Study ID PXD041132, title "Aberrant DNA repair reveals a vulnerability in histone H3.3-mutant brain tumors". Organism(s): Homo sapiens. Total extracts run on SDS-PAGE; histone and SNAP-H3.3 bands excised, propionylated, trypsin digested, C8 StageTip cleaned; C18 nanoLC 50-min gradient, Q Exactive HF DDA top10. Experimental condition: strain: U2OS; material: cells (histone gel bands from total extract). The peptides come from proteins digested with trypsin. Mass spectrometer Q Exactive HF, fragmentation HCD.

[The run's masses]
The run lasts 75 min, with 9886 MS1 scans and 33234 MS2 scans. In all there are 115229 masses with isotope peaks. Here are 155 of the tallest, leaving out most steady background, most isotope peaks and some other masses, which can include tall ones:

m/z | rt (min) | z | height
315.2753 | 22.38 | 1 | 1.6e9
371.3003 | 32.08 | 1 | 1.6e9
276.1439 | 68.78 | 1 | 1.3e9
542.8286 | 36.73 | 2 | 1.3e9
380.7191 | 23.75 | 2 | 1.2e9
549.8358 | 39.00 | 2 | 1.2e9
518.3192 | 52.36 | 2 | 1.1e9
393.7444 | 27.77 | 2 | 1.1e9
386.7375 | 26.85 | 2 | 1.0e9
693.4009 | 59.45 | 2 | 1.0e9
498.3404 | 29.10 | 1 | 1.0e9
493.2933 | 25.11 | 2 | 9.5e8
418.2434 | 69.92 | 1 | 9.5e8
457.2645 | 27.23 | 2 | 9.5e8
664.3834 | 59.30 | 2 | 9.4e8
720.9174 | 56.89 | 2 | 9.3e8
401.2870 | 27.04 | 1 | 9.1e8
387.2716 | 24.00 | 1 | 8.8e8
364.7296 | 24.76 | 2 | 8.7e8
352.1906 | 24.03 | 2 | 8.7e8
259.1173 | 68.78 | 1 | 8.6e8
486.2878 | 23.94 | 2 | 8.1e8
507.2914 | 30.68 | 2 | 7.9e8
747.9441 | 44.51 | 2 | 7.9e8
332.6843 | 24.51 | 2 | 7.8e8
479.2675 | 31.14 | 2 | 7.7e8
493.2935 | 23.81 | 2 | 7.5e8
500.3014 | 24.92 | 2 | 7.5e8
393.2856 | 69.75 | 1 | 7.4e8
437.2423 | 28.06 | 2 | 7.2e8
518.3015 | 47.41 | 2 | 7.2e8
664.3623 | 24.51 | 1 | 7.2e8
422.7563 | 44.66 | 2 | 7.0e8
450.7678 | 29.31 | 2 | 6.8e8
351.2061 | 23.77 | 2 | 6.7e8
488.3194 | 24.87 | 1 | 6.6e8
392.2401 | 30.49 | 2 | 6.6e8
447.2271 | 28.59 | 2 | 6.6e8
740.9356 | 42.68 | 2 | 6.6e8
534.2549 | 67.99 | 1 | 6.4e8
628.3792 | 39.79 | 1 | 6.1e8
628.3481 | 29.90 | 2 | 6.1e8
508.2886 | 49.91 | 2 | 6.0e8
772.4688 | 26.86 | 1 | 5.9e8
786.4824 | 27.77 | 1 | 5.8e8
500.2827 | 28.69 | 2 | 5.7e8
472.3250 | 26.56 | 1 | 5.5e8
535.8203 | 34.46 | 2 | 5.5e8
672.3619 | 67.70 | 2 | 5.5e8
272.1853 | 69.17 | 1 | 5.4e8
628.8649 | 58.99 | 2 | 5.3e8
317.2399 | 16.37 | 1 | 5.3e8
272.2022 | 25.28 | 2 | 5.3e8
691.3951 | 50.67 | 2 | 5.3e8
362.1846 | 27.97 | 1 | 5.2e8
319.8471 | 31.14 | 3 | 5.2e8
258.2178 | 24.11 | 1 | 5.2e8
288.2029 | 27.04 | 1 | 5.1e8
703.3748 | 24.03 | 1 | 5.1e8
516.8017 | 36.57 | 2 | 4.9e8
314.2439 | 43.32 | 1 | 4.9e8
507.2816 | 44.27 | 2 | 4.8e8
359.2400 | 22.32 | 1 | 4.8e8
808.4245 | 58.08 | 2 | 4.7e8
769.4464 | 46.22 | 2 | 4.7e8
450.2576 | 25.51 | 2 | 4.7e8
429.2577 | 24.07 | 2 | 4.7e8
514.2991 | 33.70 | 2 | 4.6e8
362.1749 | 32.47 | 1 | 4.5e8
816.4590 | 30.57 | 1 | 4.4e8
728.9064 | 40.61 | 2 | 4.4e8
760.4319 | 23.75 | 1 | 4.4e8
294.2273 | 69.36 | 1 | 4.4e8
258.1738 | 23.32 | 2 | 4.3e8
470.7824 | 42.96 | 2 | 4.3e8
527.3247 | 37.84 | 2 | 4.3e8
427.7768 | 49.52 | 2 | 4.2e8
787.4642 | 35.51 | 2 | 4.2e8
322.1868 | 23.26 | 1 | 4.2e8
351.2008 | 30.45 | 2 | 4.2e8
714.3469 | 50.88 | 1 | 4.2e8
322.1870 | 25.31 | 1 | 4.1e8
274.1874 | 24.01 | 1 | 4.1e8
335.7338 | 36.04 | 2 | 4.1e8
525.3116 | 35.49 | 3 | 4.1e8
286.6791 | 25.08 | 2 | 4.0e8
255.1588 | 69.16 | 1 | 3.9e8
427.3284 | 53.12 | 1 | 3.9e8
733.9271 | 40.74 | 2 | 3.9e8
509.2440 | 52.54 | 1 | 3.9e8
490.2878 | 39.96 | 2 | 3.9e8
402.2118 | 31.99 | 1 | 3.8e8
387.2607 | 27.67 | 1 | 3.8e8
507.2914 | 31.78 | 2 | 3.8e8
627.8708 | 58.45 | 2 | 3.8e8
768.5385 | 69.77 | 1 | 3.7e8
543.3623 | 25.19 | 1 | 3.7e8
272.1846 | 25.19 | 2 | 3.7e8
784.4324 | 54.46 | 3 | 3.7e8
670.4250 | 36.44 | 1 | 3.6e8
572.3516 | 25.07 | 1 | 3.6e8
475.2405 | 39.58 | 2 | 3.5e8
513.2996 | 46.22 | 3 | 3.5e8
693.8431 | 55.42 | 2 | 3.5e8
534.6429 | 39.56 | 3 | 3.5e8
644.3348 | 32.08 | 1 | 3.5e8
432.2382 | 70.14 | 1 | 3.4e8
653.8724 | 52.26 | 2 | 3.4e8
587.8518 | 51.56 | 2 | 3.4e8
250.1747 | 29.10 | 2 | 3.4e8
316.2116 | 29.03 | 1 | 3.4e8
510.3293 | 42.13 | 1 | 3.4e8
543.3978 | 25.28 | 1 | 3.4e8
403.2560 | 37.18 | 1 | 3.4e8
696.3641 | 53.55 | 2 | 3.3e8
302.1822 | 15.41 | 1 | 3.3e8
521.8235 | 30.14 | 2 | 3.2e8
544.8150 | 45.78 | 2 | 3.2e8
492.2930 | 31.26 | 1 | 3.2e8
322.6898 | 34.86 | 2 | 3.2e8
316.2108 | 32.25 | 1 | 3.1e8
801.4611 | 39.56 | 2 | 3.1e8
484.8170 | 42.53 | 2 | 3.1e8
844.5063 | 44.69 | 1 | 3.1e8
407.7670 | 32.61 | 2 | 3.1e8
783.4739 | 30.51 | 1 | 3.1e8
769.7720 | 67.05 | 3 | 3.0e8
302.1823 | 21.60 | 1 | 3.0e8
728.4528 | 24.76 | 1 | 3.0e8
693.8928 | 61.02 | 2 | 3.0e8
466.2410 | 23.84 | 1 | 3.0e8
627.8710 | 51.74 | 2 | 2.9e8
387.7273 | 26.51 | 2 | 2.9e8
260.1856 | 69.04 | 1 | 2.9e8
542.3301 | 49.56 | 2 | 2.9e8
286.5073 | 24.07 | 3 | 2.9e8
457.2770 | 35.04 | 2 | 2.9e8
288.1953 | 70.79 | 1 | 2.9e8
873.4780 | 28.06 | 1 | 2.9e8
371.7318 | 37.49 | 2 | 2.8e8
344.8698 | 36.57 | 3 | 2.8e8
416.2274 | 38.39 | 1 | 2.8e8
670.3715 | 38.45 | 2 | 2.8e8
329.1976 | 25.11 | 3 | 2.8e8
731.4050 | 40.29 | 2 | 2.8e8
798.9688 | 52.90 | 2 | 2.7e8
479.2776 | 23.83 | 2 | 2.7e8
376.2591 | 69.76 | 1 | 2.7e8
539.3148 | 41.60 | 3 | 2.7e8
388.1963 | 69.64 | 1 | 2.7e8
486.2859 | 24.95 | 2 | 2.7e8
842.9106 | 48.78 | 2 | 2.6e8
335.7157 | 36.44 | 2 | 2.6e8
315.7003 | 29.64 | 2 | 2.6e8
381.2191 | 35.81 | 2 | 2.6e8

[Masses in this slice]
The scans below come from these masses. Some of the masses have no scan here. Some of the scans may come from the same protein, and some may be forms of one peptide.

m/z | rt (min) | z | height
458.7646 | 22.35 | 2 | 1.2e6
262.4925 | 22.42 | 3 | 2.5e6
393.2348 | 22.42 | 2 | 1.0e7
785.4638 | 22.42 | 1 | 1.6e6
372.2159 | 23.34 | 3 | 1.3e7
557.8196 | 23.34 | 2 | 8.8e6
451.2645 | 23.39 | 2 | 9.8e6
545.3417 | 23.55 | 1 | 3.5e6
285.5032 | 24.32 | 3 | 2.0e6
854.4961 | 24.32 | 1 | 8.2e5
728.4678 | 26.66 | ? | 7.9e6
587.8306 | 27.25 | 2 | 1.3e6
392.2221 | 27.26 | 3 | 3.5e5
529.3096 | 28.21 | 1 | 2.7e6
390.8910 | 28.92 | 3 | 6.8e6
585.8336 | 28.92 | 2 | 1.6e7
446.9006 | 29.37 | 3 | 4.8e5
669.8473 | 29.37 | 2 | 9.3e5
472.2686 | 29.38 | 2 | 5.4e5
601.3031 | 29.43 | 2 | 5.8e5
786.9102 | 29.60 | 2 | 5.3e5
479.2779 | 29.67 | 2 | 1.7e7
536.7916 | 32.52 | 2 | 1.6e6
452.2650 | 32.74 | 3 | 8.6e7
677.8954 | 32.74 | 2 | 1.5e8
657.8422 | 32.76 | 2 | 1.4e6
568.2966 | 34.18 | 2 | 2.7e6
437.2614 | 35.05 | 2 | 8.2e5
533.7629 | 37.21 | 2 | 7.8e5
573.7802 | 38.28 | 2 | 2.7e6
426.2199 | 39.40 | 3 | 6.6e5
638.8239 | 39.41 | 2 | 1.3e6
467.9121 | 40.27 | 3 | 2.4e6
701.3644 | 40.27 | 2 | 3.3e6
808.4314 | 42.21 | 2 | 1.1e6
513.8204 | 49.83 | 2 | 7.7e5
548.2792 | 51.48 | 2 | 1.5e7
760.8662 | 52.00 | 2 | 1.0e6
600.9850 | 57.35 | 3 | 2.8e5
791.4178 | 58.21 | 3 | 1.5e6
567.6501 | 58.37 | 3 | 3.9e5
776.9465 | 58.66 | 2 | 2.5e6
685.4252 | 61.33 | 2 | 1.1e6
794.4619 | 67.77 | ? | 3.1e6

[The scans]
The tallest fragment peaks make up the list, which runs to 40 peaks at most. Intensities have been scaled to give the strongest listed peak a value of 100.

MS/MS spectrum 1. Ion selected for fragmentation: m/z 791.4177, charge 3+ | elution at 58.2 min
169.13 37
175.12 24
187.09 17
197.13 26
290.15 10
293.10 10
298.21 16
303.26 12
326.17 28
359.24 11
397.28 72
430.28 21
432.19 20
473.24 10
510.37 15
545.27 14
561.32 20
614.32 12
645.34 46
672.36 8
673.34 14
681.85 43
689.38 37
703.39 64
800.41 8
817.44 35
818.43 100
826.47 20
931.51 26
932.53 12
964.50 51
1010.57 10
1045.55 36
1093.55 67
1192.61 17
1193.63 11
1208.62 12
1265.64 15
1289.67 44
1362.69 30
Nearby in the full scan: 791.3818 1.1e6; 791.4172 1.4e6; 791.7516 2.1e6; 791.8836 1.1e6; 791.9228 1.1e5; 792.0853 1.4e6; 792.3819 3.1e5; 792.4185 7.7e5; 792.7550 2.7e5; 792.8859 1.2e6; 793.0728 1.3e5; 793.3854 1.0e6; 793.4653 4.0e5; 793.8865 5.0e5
Identified fragments:
- y1, 175.12
- y2, 359.24
- y3, 430.28
- y4, 561.32
- y5, 689.38
- y6, 818.43
- y7, 931.51
- y8, 1045.55
- y9, 1208.62
- y10, 1265.64
- y11, 1362.69
- y11²⁺, 681.85
- b3, 397.28
- b4, 510.37
- b7, 826.47
- y5-NH3, 672.36
- y6-H2O, 800.41
- y11-NH3²⁺, 673.34
- LK[Propionyl] internal, 298.21
- PGYN internal, 432.19
- PGYNI internal, 545.27
Peptide matches:
- VLK[Propionyl]ISNDPSPGYNIEQMAK[Propionyl]R - 0.90

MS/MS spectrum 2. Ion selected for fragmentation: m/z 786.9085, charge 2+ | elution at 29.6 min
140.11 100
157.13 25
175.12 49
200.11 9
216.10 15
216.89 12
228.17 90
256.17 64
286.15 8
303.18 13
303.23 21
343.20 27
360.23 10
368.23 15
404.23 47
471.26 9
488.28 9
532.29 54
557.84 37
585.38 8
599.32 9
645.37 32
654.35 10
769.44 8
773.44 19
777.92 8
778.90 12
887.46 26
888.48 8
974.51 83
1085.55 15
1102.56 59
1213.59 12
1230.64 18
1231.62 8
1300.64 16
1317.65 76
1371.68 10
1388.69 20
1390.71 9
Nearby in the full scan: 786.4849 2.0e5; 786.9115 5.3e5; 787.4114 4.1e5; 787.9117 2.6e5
Identified fragments:
- y1, 175.12
- y2, 303.18
- y3, 404.23
- y4, 532.29
- y5, 645.37
- y6, 773.44
- y7, 887.46
- y8, 974.51
- y9, 1102.56
- y10, 1230.64
- y11, 1317.65
- y12, 1388.69
- b2, 256.17
- b3, 343.20
- b4, 471.26
- b5, 599.32
- y2-NH3, 286.15
- y9-NH3, 1085.55
- y10-NH3, 1213.59
- y11-NH3, 1300.64
- y12-NH3, 1371.68
- a1, 157.13
- a2, 228.17
- SQ internal, 216.10
Peptide matches:
- K[Propionyl]ASQQSNQIQTQR - 0.55
- [Propionyl]-KASQQSNQIQTQR - 0.35

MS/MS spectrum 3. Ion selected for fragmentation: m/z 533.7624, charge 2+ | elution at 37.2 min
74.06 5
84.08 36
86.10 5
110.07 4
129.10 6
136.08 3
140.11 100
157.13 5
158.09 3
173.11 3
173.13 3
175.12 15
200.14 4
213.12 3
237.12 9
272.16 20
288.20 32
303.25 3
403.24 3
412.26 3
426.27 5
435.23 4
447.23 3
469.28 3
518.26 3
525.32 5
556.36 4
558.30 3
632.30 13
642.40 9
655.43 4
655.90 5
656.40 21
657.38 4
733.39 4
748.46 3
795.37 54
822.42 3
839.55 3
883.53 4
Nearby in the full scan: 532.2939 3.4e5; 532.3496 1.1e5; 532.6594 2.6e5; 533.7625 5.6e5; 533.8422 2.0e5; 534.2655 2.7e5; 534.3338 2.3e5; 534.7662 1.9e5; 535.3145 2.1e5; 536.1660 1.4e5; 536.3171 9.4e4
Identified fragments:
- y1, 175.12
- y2, 288.20
- y3, 403.24
- y4, 518.26
- y5, 632.30
- y6, 795.37
- b2, 272.16
- b3, 435.23
- y1-NH3, 158.09
- L/I immonium, 86.10
- Y immonium, 136.08
Peptide matches:
- SK[Propionyl]YNDDIR - 0.90

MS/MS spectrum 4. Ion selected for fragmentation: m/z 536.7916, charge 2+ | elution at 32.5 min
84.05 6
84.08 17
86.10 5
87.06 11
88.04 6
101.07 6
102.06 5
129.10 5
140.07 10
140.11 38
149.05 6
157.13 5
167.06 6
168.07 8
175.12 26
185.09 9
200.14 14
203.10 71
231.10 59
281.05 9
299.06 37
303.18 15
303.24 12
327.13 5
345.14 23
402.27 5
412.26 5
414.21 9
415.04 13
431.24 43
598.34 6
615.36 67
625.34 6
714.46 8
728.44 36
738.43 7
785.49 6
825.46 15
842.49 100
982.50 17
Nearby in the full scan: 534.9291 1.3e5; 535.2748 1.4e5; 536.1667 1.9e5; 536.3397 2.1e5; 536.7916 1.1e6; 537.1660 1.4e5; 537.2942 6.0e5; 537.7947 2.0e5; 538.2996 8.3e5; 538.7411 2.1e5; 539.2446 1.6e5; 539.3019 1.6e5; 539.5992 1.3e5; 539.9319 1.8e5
Identified fragments:
- y1, 175.12
- y2, 303.18
- y3, 431.24
- y4, 615.36
- y5, 728.44
- y6, 842.49
- b2, 231.10
- b3, 345.14
- y3-NH3, 414.21
- y4-NH3, 598.34
- y6-NH3, 825.46
- b3-H2O, 327.13
- a2, 203.10
- NLK[Propionyl] internal, 412.26
- E-H2O immonium, 84.05
- L/I immonium, 86.10
- N immonium, 87.06
- Q immonium, 101.07
- E immonium, 102.06
Peptide matches:
- TENLK[Propionyl]QQR - 0.90

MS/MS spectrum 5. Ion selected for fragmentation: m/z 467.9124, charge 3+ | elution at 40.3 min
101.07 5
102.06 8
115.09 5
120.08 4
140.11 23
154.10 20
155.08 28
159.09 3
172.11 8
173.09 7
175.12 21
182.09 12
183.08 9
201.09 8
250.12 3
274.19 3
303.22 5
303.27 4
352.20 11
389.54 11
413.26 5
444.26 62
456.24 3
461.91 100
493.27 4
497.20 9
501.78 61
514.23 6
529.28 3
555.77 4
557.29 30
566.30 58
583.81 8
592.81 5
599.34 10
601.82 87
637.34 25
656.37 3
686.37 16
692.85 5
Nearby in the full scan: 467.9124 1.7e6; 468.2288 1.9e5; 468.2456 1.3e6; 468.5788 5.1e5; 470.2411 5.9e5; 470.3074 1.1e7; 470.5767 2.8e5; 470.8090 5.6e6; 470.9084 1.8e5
Identified fragments:
- y1, 175.12
- y2, 274.19
- y5²⁺, 352.20
- y6²⁺, 444.26
- y7²⁺, 501.78
- y8²⁺, 566.30
- y9²⁺, 601.82
- y10²⁺, 637.34
- y3-NH3, 413.26
- y4-NH3, 599.34
- y5-NH3, 686.37
- y7-NH3²⁺, 493.27
- y8-H2O²⁺, 557.29
- y9-H2O²⁺, 592.81
- b2-H2O, 182.09
- b2-NH3, 183.08
- b5-H2O, 497.20
- b9-H2O²⁺, 555.77
- a1, 101.07
- a2, 172.11
- p-H2O³⁺, 461.91
- AE-CO internal, 173.09
- AE internal, 201.09
- E immonium, 102.06
- W immonium, 159.09
Peptide matches:
- QAAEDK[Propionyl]SWRVR - 0.90

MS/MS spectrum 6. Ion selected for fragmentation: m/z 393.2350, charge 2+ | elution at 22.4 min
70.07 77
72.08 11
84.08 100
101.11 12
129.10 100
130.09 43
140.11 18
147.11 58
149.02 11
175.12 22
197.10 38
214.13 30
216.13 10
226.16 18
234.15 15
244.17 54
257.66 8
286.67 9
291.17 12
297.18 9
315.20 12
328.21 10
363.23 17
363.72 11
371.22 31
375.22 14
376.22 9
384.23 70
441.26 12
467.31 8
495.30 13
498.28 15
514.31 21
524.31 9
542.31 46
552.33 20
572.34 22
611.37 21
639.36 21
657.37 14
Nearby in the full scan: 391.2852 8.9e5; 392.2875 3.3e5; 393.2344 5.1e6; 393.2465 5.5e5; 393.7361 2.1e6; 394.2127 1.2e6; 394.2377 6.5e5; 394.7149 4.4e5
Identified fragments:
- y1, 147.11
- y2, 234.15
- y3, 291.17
- y5, 572.34
- y5²⁺, 286.67
- b2, 214.13
- b4, 495.30
- b5, 552.33
- b6, 639.36
- y1-H2O, 129.10
- y1-NH3, 130.09
- y2-H2O, 216.13
- b2-NH3, 197.10
- a6, 611.37
- p-H2O²⁺, 384.23
- P immonium, 70.07
- K-NH3 immonium, 84.08
- K immonium, 101.11
Peptide matches:
- GRPK[Propionyl]GSK - 0.90

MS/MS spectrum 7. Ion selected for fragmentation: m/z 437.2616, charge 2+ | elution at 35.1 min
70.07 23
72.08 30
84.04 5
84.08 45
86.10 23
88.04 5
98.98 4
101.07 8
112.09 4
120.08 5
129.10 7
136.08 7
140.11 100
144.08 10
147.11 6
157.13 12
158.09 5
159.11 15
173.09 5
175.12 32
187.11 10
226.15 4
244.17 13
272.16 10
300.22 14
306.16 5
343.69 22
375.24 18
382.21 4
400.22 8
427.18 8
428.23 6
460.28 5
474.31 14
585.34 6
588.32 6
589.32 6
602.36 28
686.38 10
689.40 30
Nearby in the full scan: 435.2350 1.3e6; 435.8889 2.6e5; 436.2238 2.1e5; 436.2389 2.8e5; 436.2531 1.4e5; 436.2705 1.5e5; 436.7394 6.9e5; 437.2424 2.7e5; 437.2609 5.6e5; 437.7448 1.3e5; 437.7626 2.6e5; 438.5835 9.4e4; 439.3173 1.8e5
Identified fragments:
- y1, 175.12
- y3, 375.24
- y4, 474.31
- y5, 602.36
- y6, 689.40
- b2, 272.16
- b3, 400.22
- y1-NH3, 158.09
- y5-NH3, 585.34
- b3-H2O, 382.21
- a1, 157.13
- a2, 244.17
- VS-CO internal, 159.11
- VS internal, 187.11
- V immonium, 72.08
- Q-NH3 immonium, 84.04
- L/I immonium, 86.10
- Q immonium, 101.07
- R-NH3 immonium, 112.09
Peptide matches:
- K[Propionyl]SQVSIR - 0.80
- [Propionyl]-KSQVSIR - 0.05

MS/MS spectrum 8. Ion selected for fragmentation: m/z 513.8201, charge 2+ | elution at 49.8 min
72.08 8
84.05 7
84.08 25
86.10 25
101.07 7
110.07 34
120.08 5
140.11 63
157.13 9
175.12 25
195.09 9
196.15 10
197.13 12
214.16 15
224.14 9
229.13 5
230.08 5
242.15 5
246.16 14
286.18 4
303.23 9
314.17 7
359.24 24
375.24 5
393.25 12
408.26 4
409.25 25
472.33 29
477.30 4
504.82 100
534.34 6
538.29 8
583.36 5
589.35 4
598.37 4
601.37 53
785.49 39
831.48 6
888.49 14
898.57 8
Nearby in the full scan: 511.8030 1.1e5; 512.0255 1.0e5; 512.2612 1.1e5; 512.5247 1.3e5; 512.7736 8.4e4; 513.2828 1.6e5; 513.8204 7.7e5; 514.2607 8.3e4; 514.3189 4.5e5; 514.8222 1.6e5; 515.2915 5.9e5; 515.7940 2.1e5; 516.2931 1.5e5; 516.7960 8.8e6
Identified fragments:
- y1, 175.12
- y2, 246.16
- y3, 359.24
- y4, 472.33
- y5, 601.37
- y6, 785.49
- y6²⁺, 393.25
- y7, 898.57
- b2, 242.15
- y2-NH3, 229.13
- y5-H2O, 583.36
- b2-H2O, 224.14
- b3-H2O, 408.26
- b3-NH3, 409.25
- b4-NH3, 538.29
- a1, 101.07
- a2, 214.16
- p-H2O²⁺, 504.82
- K[Propionyl]E-CO internal, 286.18
- K[Propionyl]E internal, 314.17
- E-H2O immonium, 84.05
- L/I immonium, 86.10
Peptide matches:
- QLK[Propionyl]EILAR - 0.90

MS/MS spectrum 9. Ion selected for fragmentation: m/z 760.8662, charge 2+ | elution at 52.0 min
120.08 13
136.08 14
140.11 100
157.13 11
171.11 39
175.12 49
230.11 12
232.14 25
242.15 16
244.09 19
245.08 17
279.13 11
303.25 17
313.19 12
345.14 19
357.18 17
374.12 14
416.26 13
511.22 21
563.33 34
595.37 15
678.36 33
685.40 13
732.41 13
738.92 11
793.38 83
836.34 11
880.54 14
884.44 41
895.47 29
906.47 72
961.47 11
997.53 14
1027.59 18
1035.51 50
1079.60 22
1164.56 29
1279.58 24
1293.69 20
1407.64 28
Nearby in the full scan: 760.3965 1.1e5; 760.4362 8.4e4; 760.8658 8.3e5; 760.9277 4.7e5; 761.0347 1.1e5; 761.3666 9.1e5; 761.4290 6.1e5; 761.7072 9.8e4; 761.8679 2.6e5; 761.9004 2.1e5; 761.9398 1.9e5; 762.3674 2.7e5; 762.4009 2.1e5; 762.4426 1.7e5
Identified fragments:
- y1, 175.12
- y2, 232.14
- y3, 416.26
- y4, 563.33
- y5, 678.36
- y6, 793.38
- y7, 906.47
- y8, 1035.51
- y9, 1164.56
- y10, 1279.58
- y12, 1407.64
- b2, 171.11
- b3, 242.15
- b4, 357.18
- GAD internal, 244.09
- DE internal, 245.08
- DEE internal, 374.12
- F immonium, 120.08
Peptide matches:
- IGADEEIDDFK[Propionyl]GR - 0.90

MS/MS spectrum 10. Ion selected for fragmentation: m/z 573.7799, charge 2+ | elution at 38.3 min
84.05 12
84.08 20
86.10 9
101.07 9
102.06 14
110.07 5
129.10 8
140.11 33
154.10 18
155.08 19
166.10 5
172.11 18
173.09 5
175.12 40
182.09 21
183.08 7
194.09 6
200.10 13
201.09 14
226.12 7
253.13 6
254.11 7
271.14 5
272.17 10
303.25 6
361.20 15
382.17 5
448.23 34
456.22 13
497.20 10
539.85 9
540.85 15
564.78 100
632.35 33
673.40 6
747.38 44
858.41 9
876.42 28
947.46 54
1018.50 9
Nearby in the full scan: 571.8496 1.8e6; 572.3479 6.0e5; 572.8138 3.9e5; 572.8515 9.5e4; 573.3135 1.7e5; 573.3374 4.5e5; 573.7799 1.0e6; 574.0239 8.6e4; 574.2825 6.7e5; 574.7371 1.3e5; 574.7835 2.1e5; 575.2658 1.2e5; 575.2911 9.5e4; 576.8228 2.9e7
Identified fragments:
- y1, 175.12
- y2, 361.20
- y3, 448.23
- y4, 632.35
- y5, 747.38
- y6, 876.42
- y7, 947.46
- y8, 1018.50
- b2, 200.10
- b3, 271.14
- y6-H2O, 858.41
- b2-H2O, 182.09
- b2-NH3, 183.08
- b3-H2O, 253.13
- b3-NH3, 254.11
- b4-H2O, 382.17
- b5-H2O, 497.20
- a1, 101.07
- a2, 172.11
- p-H2O²⁺, 564.78
- AE-CO internal, 173.09
- AE internal, 201.09
- E-H2O immonium, 84.05
- E immonium, 102.06
Peptide matches:
- QAAEDK[Propionyl]SWR - 0.90

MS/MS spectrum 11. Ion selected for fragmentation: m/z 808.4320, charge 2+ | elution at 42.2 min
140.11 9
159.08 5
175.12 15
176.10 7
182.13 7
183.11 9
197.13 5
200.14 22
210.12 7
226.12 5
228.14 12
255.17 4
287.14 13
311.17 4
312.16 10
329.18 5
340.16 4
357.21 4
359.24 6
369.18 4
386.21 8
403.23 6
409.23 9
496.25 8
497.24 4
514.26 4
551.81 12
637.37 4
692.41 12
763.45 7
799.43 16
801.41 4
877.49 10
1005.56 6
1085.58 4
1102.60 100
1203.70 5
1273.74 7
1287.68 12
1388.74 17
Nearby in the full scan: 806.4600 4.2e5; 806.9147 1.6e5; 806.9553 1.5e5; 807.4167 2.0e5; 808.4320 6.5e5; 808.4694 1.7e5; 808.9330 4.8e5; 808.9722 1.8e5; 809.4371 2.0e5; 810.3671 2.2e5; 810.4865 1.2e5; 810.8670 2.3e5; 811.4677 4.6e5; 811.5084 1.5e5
Identified fragments:
- y1, 175.12
- y2, 359.24
- y5, 692.41
- y6, 763.45
- y7, 877.49
- y8, 1005.56
- y9, 1102.60
- y9²⁺, 551.81
- y11, 1287.68
- y12, 1388.74
- b2, 228.14
- b3, 329.18
- b4, 386.21
- b5, 514.26
- y9-NH3, 1085.58
- b2-H2O, 210.12
- b3-H2O, 311.17
- b3-NH3, 312.16
- b4-NH3, 369.18
- b5-H2O, 496.25
- b5-NH3, 497.24
- a2, 200.14
- p-H2O²⁺, 799.43
- TG internal, 159.08
- QP internal, 226.12
- TGQ internal, 287.14
- PQN internal, 340.16
Peptide matches:
- QVTGQPQNASFVK[Propionyl]R - 0.90

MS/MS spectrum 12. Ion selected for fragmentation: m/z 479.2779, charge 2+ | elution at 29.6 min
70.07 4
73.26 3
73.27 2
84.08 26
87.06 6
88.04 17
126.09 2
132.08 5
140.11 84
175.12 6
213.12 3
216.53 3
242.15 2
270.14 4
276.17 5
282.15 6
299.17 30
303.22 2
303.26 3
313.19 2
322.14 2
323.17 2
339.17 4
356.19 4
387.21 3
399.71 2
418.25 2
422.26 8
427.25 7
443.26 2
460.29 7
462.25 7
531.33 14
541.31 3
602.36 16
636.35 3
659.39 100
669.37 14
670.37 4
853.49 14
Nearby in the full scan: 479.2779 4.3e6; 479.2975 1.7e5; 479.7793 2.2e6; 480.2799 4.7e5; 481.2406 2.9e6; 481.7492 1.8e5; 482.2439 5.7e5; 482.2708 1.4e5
Identified fragments:
- y1, 175.12
- y2, 276.17
- y3, 460.29
- y4, 531.33
- y5, 602.36
- y6, 659.39
- y7²⁺, 422.26
- b2, 299.17
- b3, 356.19
- y3-NH3, 443.26
- b2-NH3, 282.15
- b3-NH3, 339.17
- a1, 87.06
- K[Propionyl]G internal, 242.15
- K[Propionyl]GA internal, 313.19
Peptide matches:
- NK[Propionyl]GAAK[Propionyl]TR - 0.90

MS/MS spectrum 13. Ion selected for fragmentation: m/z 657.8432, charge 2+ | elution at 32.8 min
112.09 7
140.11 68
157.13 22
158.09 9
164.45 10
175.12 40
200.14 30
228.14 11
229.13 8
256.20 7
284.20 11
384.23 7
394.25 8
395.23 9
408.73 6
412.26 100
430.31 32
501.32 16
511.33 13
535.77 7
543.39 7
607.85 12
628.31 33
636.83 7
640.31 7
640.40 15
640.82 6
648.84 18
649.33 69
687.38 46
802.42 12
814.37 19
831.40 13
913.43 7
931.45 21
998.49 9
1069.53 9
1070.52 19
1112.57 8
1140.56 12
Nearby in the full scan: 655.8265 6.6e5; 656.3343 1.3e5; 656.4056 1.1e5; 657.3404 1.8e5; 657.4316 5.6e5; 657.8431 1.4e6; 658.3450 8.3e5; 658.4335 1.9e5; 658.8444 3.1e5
Identified fragments:
- y1, 175.12
- y4, 501.32
- y6, 687.38
- y8, 931.45
- b2, 228.14
- b3, 384.23
- b5, 628.31
- b7, 814.37
- b8, 998.49
- b9, 1069.53
- b10, 1140.56
- y1-NH3, 158.09
- y2-NH3, 229.13
- y9-NH3, 1070.52
- y9-NH3²⁺, 535.77
- a2, 200.14
- a10, 1112.57
- p-H2O²⁺, 648.84
- p-NH3²⁺, 649.33
- R-NH3 immonium, 112.09
Peptide matches:
- NLREDGEK[Propionyl]AAR - 0.90

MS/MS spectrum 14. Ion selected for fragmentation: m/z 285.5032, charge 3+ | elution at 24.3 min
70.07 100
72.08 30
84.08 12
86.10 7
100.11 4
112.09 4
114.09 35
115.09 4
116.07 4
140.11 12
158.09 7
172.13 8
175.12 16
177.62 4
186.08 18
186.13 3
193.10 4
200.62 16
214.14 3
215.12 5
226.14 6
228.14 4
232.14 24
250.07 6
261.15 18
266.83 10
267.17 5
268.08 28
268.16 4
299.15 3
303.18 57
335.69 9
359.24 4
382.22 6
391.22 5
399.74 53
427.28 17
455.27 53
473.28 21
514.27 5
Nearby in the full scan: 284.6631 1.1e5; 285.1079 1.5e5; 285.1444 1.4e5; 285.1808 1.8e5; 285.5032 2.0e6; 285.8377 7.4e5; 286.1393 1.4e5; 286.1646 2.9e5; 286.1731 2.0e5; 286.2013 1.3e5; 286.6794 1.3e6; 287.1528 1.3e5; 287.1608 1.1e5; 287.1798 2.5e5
Identified fragments:
- y1, 175.12
- y3²⁺, 200.62
- y4, 514.27
- y5²⁺, 335.69
- b4, 455.27
- b4²⁺, 228.14
- y1-NH3, 158.09
- y3-H2O, 382.22
- a4, 427.28
- P immonium, 70.07
- L/I immonium, 86.10
- R-NH3 immonium, 112.09
Peptide matches:
- AIRNQPR - 0.90

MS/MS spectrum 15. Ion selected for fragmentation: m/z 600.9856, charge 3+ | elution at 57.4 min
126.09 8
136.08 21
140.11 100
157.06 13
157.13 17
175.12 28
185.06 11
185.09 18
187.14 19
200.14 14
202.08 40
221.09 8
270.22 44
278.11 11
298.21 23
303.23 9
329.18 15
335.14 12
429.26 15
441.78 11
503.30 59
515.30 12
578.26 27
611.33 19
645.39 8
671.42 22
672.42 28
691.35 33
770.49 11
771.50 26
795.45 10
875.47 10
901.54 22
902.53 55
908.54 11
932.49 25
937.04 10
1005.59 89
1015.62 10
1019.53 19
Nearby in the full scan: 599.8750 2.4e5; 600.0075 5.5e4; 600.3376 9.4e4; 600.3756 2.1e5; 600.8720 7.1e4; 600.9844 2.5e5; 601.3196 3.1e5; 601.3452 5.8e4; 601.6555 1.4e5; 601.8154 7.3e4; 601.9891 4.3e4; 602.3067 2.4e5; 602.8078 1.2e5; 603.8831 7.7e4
Identified fragments:
- y1, 175.12
- y5, 611.33
- y6, 795.45
- y7, 908.54
- y8, 1005.59
- y8²⁺, 503.30
- b2, 202.08
- b2-NH3, 185.06
- GYN internal, 335.14
- Y immonium, 136.08
Peptide matches:
- SNFGYNIPLK[Propionyl]HLADR - 0.40
- none of these - 0.60

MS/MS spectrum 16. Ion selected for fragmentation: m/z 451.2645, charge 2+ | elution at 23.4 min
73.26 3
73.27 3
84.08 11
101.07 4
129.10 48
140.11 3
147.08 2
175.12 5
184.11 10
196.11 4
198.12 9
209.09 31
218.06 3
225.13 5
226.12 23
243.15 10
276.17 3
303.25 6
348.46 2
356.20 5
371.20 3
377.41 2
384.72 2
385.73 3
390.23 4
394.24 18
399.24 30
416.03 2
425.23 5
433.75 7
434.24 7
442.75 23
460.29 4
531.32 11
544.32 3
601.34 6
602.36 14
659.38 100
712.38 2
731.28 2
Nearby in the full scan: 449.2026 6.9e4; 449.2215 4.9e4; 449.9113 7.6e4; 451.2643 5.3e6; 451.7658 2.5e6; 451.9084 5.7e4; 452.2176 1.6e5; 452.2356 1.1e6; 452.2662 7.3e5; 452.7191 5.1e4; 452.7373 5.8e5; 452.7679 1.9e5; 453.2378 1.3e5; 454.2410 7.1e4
Relative to scan 12, the neutral mass is about 56.03 Da lighter. The peaks in common include that scan's y1, y2, y3, y4, y5 and y6. Moved by the same mass, divided by the ion's charge: scan 12's b2 to 243.15, y7²⁺ to 394.24.
Identified fragments:
- y1, 175.12
- y2, 276.17
- y3, 460.29
- y4, 531.32
- y5, 602.36
- y6, 659.38
- y7²⁺, 394.24
- b2, 243.15
- b4, 371.20
- y7-NH3²⁺, 385.73
- b2-H2O, 225.13
- b2-NH3, 226.12
- p-NH3²⁺, 442.75
- K-NH3 immonium, 84.08
Peptide matches:
- NKGAAK[Propionyl]TR - 0.90

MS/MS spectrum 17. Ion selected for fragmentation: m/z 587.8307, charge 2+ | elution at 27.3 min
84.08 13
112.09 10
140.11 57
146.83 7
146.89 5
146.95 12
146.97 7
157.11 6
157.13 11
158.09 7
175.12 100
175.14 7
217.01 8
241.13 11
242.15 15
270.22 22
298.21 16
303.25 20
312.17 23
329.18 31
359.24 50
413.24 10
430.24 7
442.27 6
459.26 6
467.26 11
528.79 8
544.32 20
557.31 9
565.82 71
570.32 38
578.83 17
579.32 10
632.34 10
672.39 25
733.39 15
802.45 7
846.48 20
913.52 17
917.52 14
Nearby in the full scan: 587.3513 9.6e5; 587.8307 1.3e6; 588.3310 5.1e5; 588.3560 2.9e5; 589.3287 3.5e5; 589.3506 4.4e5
Identified fragments:
- y1, 175.12
- y4, 430.24
- y6, 632.34
- y7, 733.39
- y8, 917.52
- y8²⁺, 459.26
- b3, 442.27
- b7, 846.48
- y1-H2O, 157.11
- y1-NH3, 158.09
- y3-NH3, 312.17
- y9-NH3²⁺, 528.79
- b2-NH3, 241.13
- p-H2O²⁺, 578.83
- p-NH3²⁺, 579.32
- R-NH3 immonium, 112.09
Peptide matches:
- TRK[Propionyl]TTTTPGR - 0.90

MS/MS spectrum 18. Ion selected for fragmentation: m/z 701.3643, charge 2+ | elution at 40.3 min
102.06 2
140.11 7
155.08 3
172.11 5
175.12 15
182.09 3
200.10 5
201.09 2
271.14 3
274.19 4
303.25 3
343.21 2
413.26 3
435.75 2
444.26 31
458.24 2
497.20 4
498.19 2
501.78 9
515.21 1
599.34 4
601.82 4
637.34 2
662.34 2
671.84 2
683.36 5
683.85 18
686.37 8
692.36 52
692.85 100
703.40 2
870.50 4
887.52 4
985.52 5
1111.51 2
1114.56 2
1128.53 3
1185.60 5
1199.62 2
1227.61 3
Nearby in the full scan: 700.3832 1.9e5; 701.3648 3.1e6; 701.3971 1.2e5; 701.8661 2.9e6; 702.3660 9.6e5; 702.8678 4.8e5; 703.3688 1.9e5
Same neutral mass as scan 5, at another charge and at about the same time. The peaks in common include that scan's y1, y2, y6²⁺, y7²⁺, y9²⁺ and y10²⁺.
Identified fragments:
- y1, 175.12
- y2, 274.19
- y5, 703.40
- y6, 887.52
- y6²⁺, 444.26
- y7²⁺, 501.78
- y9²⁺, 601.82
- y10²⁺, 637.34
- b2, 200.10
- b3, 271.14
- b5, 515.21
- b10, 1227.61
- y3-NH3, 413.26
- y4-NH3, 599.34
- y5-NH3, 686.37
- y6-NH3, 870.50
- y6-NH3²⁺, 435.75
- y7-NH3, 985.52
- y8-NH3, 1114.56
- y9-NH3, 1185.60
- b2-H2O, 182.09
- b5-H2O, 497.20
- b9-NH3, 1111.51
- a2, 172.11
- a10, 1199.62
- p-H2O²⁺, 692.36
- p-NH3²⁺, 692.85
- AE internal, 201.09
- K[Propionyl]SW internal, 458.24
- E immonium, 102.06
Peptide matches:
- QAAEDK[Propionyl]SWRVR - 0.90

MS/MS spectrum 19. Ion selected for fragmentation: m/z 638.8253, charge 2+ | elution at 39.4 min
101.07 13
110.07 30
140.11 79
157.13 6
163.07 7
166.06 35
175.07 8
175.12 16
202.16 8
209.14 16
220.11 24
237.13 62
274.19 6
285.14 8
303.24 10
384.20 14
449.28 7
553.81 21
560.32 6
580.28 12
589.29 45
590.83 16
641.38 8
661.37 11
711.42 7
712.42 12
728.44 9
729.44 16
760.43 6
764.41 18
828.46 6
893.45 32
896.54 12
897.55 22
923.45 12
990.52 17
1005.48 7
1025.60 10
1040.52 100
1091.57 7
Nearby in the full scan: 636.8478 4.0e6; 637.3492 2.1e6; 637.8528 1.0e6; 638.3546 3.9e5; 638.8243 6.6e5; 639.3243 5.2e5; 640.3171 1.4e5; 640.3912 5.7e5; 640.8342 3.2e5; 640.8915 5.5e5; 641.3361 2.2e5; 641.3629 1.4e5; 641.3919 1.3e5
Identified fragments:
- y1, 175.12
- y4, 580.28
- y5, 764.41
- y6, 893.45
- y7, 1040.52
- y8²⁺, 589.29
- b2, 237.13
- b3, 384.20
- a2, 209.14
- HF internal, 285.14
- Q immonium, 101.07
- H immonium, 110.07
Peptide matches:
- VHFEK[Propionyl]YNQR - 0.90

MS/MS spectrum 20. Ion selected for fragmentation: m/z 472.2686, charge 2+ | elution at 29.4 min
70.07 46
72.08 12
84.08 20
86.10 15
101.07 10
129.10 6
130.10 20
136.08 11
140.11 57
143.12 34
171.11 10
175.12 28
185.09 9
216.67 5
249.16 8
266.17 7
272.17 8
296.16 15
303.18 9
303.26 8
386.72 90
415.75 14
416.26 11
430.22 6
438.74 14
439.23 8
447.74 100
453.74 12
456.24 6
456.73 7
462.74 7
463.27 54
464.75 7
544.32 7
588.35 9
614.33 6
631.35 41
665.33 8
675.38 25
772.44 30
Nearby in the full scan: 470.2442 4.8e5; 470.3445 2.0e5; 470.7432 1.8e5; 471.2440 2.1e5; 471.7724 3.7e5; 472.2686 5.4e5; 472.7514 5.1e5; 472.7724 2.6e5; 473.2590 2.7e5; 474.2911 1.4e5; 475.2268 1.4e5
Identified fragments:
- y1, 175.12
- y2, 303.18
- y3, 416.26
- y4, 544.32
- y5, 631.35
- y5-NH3, 614.33
- b2-NH3, 296.16
- a1, 101.07
- p-H2O²⁺, 463.27
- L/I immonium, 86.10
Peptide matches:
- QK[Propionyl]SQLQR - 0.85
- none of these - 0.15

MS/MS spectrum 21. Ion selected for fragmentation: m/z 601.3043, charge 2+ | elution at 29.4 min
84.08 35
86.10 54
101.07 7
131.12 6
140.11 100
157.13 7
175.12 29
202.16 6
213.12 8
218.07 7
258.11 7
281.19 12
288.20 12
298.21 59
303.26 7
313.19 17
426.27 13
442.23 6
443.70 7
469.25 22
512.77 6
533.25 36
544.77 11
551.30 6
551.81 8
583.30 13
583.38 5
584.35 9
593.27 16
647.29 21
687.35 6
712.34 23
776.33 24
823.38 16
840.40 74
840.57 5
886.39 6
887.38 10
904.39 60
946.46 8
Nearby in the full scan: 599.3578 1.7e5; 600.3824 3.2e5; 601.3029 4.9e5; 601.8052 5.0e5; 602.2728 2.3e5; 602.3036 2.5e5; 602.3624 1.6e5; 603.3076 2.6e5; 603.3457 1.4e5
Identified fragments:
- y1, 175.12
- y4, 533.25
- y5, 647.29
- y6, 776.33
- y7, 904.39
- y8²⁺, 544.77
- b2, 298.21
- b3, 426.27
- y4-CH4SO, 469.25
- y5-CH4SO, 583.30
- y6-CH4SO, 712.34
- y7-CH4SO, 840.40
- y7-H2O, 886.39
- y7-H2O²⁺, 443.70
- b2-NH3, 281.19
- QE internal, 258.11
- K[Propionyl]Q internal, 313.19
- K[Propionyl]QE internal, 442.23
- L/I immonium, 86.10
- Q immonium, 101.07
Peptide matches:
- LK[Propionyl]QENPNM[Oxidation]R - 0.90

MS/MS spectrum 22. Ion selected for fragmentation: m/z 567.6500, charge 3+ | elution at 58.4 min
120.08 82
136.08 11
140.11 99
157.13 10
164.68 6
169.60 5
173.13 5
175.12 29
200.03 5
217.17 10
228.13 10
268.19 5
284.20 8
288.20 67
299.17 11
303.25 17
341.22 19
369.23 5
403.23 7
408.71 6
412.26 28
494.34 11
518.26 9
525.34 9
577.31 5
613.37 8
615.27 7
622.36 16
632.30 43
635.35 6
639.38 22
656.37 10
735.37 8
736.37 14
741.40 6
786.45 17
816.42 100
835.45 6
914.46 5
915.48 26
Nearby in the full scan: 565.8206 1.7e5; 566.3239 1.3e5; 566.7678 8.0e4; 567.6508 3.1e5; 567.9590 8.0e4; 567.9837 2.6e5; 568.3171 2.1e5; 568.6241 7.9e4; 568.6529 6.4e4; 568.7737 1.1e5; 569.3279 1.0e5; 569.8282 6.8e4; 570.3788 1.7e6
Identified fragments:
- y1, 175.12
- y2, 288.20
- y3, 403.23
- y4, 518.26
- y5, 632.30
- y6, 816.42
- y6²⁺, 408.71
- y7, 915.48
- b3, 341.22
- b4, 412.26
- b5, 525.34
- b6, 639.38
- b7, 786.45
- b6-NH3, 622.36
- a1, 157.13
- IN internal, 228.13
- VK[Propionyl] internal, 284.20
- K[Propionyl]N internal, 299.17
- F immonium, 120.08
Peptide matches:
- K[Propionyl]GVAINFVK[Propionyl]NDDIR - 0.50
- [Propionyl]-KGVAINFVK[Propionyl]NDDIR - 0.40

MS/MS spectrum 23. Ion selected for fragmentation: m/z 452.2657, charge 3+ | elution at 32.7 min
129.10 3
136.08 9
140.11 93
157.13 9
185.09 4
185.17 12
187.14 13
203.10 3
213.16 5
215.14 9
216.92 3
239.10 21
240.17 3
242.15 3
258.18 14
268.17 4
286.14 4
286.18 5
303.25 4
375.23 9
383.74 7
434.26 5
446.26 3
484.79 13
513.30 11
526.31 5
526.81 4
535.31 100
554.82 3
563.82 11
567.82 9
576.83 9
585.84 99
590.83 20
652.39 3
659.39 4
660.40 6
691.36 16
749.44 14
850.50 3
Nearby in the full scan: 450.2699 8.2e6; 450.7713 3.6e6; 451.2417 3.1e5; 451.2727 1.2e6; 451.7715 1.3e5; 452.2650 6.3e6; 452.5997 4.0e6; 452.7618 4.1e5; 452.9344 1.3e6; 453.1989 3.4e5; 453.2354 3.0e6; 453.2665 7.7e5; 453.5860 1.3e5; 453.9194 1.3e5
Identified fragments:
- y6²⁺, 383.74
- y7²⁺, 434.26
- y8²⁺, 484.79
- y9²⁺, 535.31
- y10²⁺, 585.84
- b2, 286.18
- y5-NH3, 652.39
- y6-NH3, 749.44
- y6-NH3²⁺, 375.23
- y7-NH3, 850.50
- y9-H2O²⁺, 526.31
- y10-H2O²⁺, 576.83
- b2-H2O, 268.17
- a1, 157.13
- a2, 258.18
- p-H2O³⁺, 446.26
- TT-H2O internal, 185.09
- TT internal, 203.10
Peptide matches:
- K[Propionyl]TTTTPGRK[Propionyl]PR - 0.90

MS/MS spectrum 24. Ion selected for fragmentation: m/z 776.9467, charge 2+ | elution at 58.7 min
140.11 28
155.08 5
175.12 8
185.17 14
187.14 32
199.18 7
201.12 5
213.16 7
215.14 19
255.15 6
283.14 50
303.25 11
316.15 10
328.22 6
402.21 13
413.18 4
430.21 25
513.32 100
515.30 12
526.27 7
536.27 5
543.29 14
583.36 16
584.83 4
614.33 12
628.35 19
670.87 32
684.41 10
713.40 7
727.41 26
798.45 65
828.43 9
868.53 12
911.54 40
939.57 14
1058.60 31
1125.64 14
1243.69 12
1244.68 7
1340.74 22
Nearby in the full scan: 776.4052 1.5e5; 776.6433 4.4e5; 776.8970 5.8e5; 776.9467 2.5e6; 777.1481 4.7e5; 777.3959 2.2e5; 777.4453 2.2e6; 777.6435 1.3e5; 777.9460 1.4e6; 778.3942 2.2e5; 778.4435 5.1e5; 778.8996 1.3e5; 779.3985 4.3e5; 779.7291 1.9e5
Identified fragments:
- y1, 175.12
- y4, 513.32
- y5, 628.35
- y6, 727.41
- y7, 798.45
- y8, 911.54
- y9, 1058.60
- y11, 1243.69
- y12, 1340.74
- y12²⁺, 670.87
- b2, 213.16
- y10-H2O²⁺, 584.83
- a2, 185.17
- PG internal, 155.08
- PGQ internal, 283.14
- PGQF internal, 430.21
- PGQFL internal, 543.29
- PGQFLA internal, 614.33
Peptide matches:
- IVPGQFLAVDPK[Propionyl]GR - 0.90

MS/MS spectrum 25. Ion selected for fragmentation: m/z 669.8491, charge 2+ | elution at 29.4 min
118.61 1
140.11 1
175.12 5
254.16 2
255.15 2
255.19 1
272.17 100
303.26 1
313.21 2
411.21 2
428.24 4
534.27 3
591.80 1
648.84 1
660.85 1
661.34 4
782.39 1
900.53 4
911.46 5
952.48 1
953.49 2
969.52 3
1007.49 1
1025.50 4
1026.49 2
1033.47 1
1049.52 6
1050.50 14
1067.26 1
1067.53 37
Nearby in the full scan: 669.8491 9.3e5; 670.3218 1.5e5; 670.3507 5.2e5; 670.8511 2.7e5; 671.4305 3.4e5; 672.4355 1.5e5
Identified fragments:
- y1, 175.12
- y2, 272.17
- y9, 911.46
- y10, 1026.49
- y11²⁺, 591.80
- b2, 313.21
- b3, 428.24
- b7, 782.39
- b10, 1067.53
- b10²⁺, 534.27
- y2-H2O, 254.16
- y2-NH3, 255.15
- b3-NH3, 411.21
- b10-H2O, 1049.52
- b10-NH3, 1050.50
- p-H2O²⁺, 660.85
- p-NH3²⁺, 661.34
Peptide matches:
- RRDPAGEAVDPR - 0.99

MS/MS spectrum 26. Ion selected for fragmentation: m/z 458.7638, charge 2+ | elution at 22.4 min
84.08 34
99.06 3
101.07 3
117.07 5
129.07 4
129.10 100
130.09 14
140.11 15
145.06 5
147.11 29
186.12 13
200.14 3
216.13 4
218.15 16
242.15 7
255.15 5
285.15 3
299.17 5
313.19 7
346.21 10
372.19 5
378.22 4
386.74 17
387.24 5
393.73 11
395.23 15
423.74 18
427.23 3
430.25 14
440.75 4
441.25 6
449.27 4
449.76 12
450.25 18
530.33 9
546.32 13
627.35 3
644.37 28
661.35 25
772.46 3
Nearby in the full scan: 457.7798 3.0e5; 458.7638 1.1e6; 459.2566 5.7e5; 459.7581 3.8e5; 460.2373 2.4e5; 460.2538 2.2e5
Identified fragments:
- y1, 147.11
- y2, 218.15
- y4, 346.21
- y5, 530.33
- y6, 644.37
- y7²⁺, 386.74
- y8²⁺, 430.25
- b2, 145.06
- y1-H2O, 129.10
- y1-NH3, 130.09
- y2-H2O, 200.14
- y6-NH3, 627.35
- y7-NH3²⁺, 378.22
- b3-H2O, 255.15
- a2, 117.07
- p-H2O²⁺, 449.76
- p-NH3²⁺, 450.25
- K[Propionyl]GA internal, 313.19
- NK[Propionyl]GA internal, 427.23
- K-NH3 immonium, 84.08
Peptide matches:
- GSKNK[Propionyl]GAAK - 0.90

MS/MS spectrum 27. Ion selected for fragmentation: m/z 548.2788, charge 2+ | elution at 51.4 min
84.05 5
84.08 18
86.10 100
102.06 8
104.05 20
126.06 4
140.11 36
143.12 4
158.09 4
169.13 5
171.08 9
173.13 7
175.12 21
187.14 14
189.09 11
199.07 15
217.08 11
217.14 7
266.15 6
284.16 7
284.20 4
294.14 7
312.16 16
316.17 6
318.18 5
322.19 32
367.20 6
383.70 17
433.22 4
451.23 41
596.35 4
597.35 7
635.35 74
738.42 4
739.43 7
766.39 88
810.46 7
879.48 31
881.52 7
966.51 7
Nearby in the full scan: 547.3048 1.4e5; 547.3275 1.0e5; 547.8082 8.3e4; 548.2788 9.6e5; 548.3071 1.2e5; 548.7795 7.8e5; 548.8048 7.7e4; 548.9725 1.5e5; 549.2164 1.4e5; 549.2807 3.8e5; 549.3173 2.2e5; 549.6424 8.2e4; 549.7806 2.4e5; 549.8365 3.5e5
Identified fragments:
- y1, 175.12
- y2, 322.19
- y3, 451.23
- y4, 635.35
- y4²⁺, 318.18
- y5, 766.39
- y5²⁺, 383.70
- y6, 879.48
- y7, 966.51
- b2, 217.08
- y1-NH3, 158.09
- y3-H2O, 433.22
- b2-H2O, 199.07
- b3-H2O, 312.16
- a1, 102.06
- a2, 189.09
- MK[Propionyl] internal, 316.17
- E-H2O immonium, 84.05
- L/I immonium, 86.10
- M immonium, 104.05
Peptide matches:
- ESIMK[Propionyl]EFR - 0.90

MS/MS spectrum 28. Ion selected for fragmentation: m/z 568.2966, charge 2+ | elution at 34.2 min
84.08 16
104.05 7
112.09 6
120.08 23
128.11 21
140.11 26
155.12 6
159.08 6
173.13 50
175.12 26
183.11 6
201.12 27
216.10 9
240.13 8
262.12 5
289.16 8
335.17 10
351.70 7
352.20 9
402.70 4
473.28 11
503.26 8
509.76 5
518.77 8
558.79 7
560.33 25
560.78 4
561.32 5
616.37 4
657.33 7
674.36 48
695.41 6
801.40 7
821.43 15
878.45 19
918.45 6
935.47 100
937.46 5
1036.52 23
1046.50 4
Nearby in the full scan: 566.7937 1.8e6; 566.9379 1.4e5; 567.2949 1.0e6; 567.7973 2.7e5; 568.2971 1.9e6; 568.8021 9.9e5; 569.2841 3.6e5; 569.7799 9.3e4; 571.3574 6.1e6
Identified fragments:
- y1, 175.12
- y2, 289.16
- y3, 473.28
- y5, 674.36
- y6, 821.43
- y7, 878.45
- y8, 935.47
- y9, 1036.52
- y9²⁺, 518.77
- b2, 201.12
- y5-NH3, 657.33
- y6-NH3²⁺, 402.70
- y8-NH3, 918.45
- y9-H2O²⁺, 509.76
- b2-H2O, 183.11
- b3-H2O, 240.13
- a2, 173.13
- TG internal, 159.08
- TGG internal, 216.10
- FN internal, 262.12
- R-NH3 immonium, 112.09
- F immonium, 120.08
Peptide matches:
- VTGGFNSK[Propionyl]NR - 0.90

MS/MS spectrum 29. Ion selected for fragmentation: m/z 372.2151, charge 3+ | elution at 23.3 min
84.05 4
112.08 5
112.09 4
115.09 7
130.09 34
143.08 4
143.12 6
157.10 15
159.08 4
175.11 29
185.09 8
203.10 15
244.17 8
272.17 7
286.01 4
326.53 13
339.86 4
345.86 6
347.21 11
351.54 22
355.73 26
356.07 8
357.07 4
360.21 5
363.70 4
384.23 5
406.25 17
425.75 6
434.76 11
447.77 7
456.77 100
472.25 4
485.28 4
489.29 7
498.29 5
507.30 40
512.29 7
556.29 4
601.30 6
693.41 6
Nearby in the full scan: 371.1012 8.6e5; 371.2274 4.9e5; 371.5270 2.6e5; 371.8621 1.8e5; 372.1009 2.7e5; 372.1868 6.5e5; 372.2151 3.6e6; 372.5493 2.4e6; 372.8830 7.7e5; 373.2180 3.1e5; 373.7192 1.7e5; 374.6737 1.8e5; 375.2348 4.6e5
Identified fragments:
- y2, 272.17
- y6²⁺, 355.73
- y7²⁺, 406.25
- y8²⁺, 456.77
- y9²⁺, 507.30
- b2, 203.10
- y6-NH3, 693.41
- y6-NH3²⁺, 347.21
- y8-H2O²⁺, 447.77
- y9-H2O²⁺, 498.29
- b2-H2O, 185.09
- a2, 175.11
- R-NH3 immonium, 112.09
Peptide matches:
- TTTTPGRKPR - 0.99

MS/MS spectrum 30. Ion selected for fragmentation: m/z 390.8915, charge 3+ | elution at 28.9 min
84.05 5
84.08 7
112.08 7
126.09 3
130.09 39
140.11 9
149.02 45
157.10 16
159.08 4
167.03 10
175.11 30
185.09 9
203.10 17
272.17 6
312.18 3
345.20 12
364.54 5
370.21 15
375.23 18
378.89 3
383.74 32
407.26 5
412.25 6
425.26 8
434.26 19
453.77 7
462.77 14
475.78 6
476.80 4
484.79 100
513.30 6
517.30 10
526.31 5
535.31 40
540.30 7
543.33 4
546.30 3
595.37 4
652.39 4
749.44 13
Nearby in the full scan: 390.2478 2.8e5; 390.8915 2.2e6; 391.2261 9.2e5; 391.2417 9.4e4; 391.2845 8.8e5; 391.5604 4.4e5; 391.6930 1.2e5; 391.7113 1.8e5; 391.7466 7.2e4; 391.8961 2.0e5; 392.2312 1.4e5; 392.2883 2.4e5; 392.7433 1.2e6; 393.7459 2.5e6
Compared with scan 29, this peptide measures about 56.03 Da heavier. Recurring here: that scan's b2. Shifted by that mass, divided by the ion's charge: scan 29's y6²⁺ to 383.74, y7²⁺ to 434.26, y8²⁺ to 484.79, y9²⁺ to 535.31.
Identified fragments:
- y6²⁺, 383.74
- y7²⁺, 434.26
- y8²⁺, 484.79
- y9²⁺, 535.31
- b2, 203.10
- y4-NH3, 595.37
- y5-NH3, 652.39
- y6-NH3, 749.44
- y6-NH3²⁺, 375.23
- y7-H2O²⁺, 425.26
- y8-H2O²⁺, 475.78
- y9-H2O²⁺, 526.31
- b2-H2O, 185.09
- a2, 175.11
Peptide matches:
- TTTTPGRK[Propionyl]PR - 0.90

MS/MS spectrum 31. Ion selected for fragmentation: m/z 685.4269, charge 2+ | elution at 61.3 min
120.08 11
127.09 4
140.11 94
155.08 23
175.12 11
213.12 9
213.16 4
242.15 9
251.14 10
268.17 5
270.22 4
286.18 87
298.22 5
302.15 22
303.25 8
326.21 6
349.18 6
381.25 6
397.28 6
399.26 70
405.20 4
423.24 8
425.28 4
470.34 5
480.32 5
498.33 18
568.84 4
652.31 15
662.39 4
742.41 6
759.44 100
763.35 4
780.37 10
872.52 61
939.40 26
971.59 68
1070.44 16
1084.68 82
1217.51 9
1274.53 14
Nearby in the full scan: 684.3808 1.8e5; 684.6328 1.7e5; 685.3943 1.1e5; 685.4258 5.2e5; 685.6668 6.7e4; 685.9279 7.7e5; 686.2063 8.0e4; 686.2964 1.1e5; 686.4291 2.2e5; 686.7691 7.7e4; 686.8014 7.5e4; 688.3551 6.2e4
Identified fragments:
- y1, 175.12
- y3, 349.18
- y6, 662.39
- y7, 759.44
- y8, 872.52
- y9, 971.59
- y10, 1084.68
- b2, 286.18
- b3, 399.26
- b4, 498.33
- y7-NH3, 742.41
- b2-H2O, 268.17
- b3-H2O, 381.25
- b4-H2O, 480.32
- a4, 470.34
- LV internal, 213.16
- K[Propionyl]L-CO internal, 270.22
- K[Propionyl]L internal, 298.22
- K[Propionyl]LV internal, 397.28
Peptide matches:
- TK[Propionyl]LVLPSLISSR - 0.90

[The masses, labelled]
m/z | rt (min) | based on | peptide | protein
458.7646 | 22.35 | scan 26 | GSKNK[Propionyl]GAAK | HMGA1
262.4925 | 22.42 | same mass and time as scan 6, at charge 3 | GRPK[Propionyl]GSK | HMGA1 (or a close relative)
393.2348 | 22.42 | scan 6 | GRPK[Propionyl]GSK | HMGA1 (or a close relative)
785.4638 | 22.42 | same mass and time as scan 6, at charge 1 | GRPK[Propionyl]GSK | HMGA1 (or a close relative)
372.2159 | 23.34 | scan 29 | TTTTPGRKPR | HMGA1
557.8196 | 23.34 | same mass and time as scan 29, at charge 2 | TTTTPGRKPR | HMGA1
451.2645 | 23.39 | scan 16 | NKGAAK[Propionyl]TR | HMGA1
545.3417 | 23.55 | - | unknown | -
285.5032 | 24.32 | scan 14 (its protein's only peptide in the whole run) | AIRNQPR | TMC5 (rests on one peptide)
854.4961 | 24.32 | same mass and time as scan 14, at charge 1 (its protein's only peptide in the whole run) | AIRNQPR | TMC5 (rests on one peptide)
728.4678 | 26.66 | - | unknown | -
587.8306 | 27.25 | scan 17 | TRK[Propionyl]TTTTPGR | HMGA1
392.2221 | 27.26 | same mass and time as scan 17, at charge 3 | TRK[Propionyl]TTTTPGR | HMGA1
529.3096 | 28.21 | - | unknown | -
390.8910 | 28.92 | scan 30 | TTTTPGRK[Propionyl]PR | HMGA1
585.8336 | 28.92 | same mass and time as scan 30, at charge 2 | TTTTPGRK[Propionyl]PR | HMGA1
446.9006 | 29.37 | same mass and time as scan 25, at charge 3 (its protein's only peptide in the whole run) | RRDPAGEAVDPR | ZCCHC3 (rests on one peptide)
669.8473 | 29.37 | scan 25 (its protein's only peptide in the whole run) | RRDPAGEAVDPR | ZCCHC3 (rests on one peptide)
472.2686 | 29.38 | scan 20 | QK[Propionyl]SQLQR | CCAR2
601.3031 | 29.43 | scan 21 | LK[Propionyl]QENPNM[Oxidation]R | CCDC124
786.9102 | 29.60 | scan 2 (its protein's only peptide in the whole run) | K[Propionyl]ASQQSNQIQTQR (site uncertain) | CTDSPL2 (rests on one peptide)
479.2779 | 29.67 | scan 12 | NK[Propionyl]GAAK[Propionyl]TR | HMGA1
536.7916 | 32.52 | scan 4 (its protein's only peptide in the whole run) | TENLK[Propionyl]QQR | STX5 (rests on one peptide)
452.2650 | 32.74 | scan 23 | K[Propionyl]TTTTPGRK[Propionyl]PR | HMGA1
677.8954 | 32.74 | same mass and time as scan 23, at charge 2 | K[Propionyl]TTTTPGRK[Propionyl]PR | HMGA1
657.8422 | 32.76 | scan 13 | NLREDGEK[Propionyl]AAR | GNAI2 (or a close relative)
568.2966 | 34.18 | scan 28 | VTGGFNSK[Propionyl]NR | PUS1
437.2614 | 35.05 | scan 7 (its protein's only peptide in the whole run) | K[Propionyl]SQVSIR (site uncertain) | SLC31A1 (rests on one peptide)
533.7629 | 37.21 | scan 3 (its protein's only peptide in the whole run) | SK[Propionyl]YNDDIR | FIS1 (rests on one peptide)
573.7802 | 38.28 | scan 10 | QAAEDK[Propionyl]SWR | PPP2R1A (or a close relative)
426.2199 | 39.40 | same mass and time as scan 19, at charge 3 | VHFEK[Propionyl]YNQR | PUS1
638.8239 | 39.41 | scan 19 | VHFEK[Propionyl]YNQR | PUS1
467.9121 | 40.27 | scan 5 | QAAEDK[Propionyl]SWRVR | PPP2R1A (or a close relative)
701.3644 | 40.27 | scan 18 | QAAEDK[Propionyl]SWRVR | PPP2R1A (or a close relative)
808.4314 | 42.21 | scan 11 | QVTGQPQNASFVK[Propionyl]R | TOR1AIP1
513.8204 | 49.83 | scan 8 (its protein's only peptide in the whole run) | QLK[Propionyl]EILAR | RFFL (or a close relative) (rests on one peptide)
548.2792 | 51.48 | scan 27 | ESIMK[Propionyl]EFR | EIF4A3
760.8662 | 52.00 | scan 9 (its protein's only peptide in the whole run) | IGADEEIDDFK[Propionyl]GR | PPIL4 (rests on one peptide)
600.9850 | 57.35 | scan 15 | SNFGYNIPLK[Propionyl]HLADR (only a guess) | PSMA3, if the peptide is right
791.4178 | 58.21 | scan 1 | VLK[Propionyl]ISNDPSPGYNIEQMAK[Propionyl]R | OSGEP
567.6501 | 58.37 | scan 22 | K[Propionyl]GVAINFVK[Propionyl]NDDIR (site uncertain) | EIF4A3
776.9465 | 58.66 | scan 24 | IVPGQFLAVDPK[Propionyl]GR | SF3B3
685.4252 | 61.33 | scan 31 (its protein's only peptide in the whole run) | TK[Propionyl]LVLPSLISSR | SELENBP1 (rests on one peptide)
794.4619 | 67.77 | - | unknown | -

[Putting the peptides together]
- Scans 5, 10 and 18: 2 peptides of Serine/threonine-protein phosphatase 2A 65 kDa regulatory subunit A alpha isoform (PPP2R1A, P30153). These scans cover residues 250-260 of its 589 residues. Each could also come from a close relative.
- Scans 6, 12, 16, 17, 23, 26, 29 and 30: 6 peptides of High mobility group protein HMG-I/HMG-Y (HMGA1, P17096). These scans cover residues 59-84 of its 107 residues. 1 of the peptides could also come from a close relative.
- Scans 19 and 28: 2 peptides of Pseudouridylate synthase 1 homolog (PUS1, Q9Y606). These scans cover residues 186-195 and 338-346 of its 427 residues.
- Scans 22 and 27: 2 peptides of Eukaryotic initiation factor 4A-III (EIF4A3, P38919). These scans cover residues 317-324 and 374-387 of its 411 residues.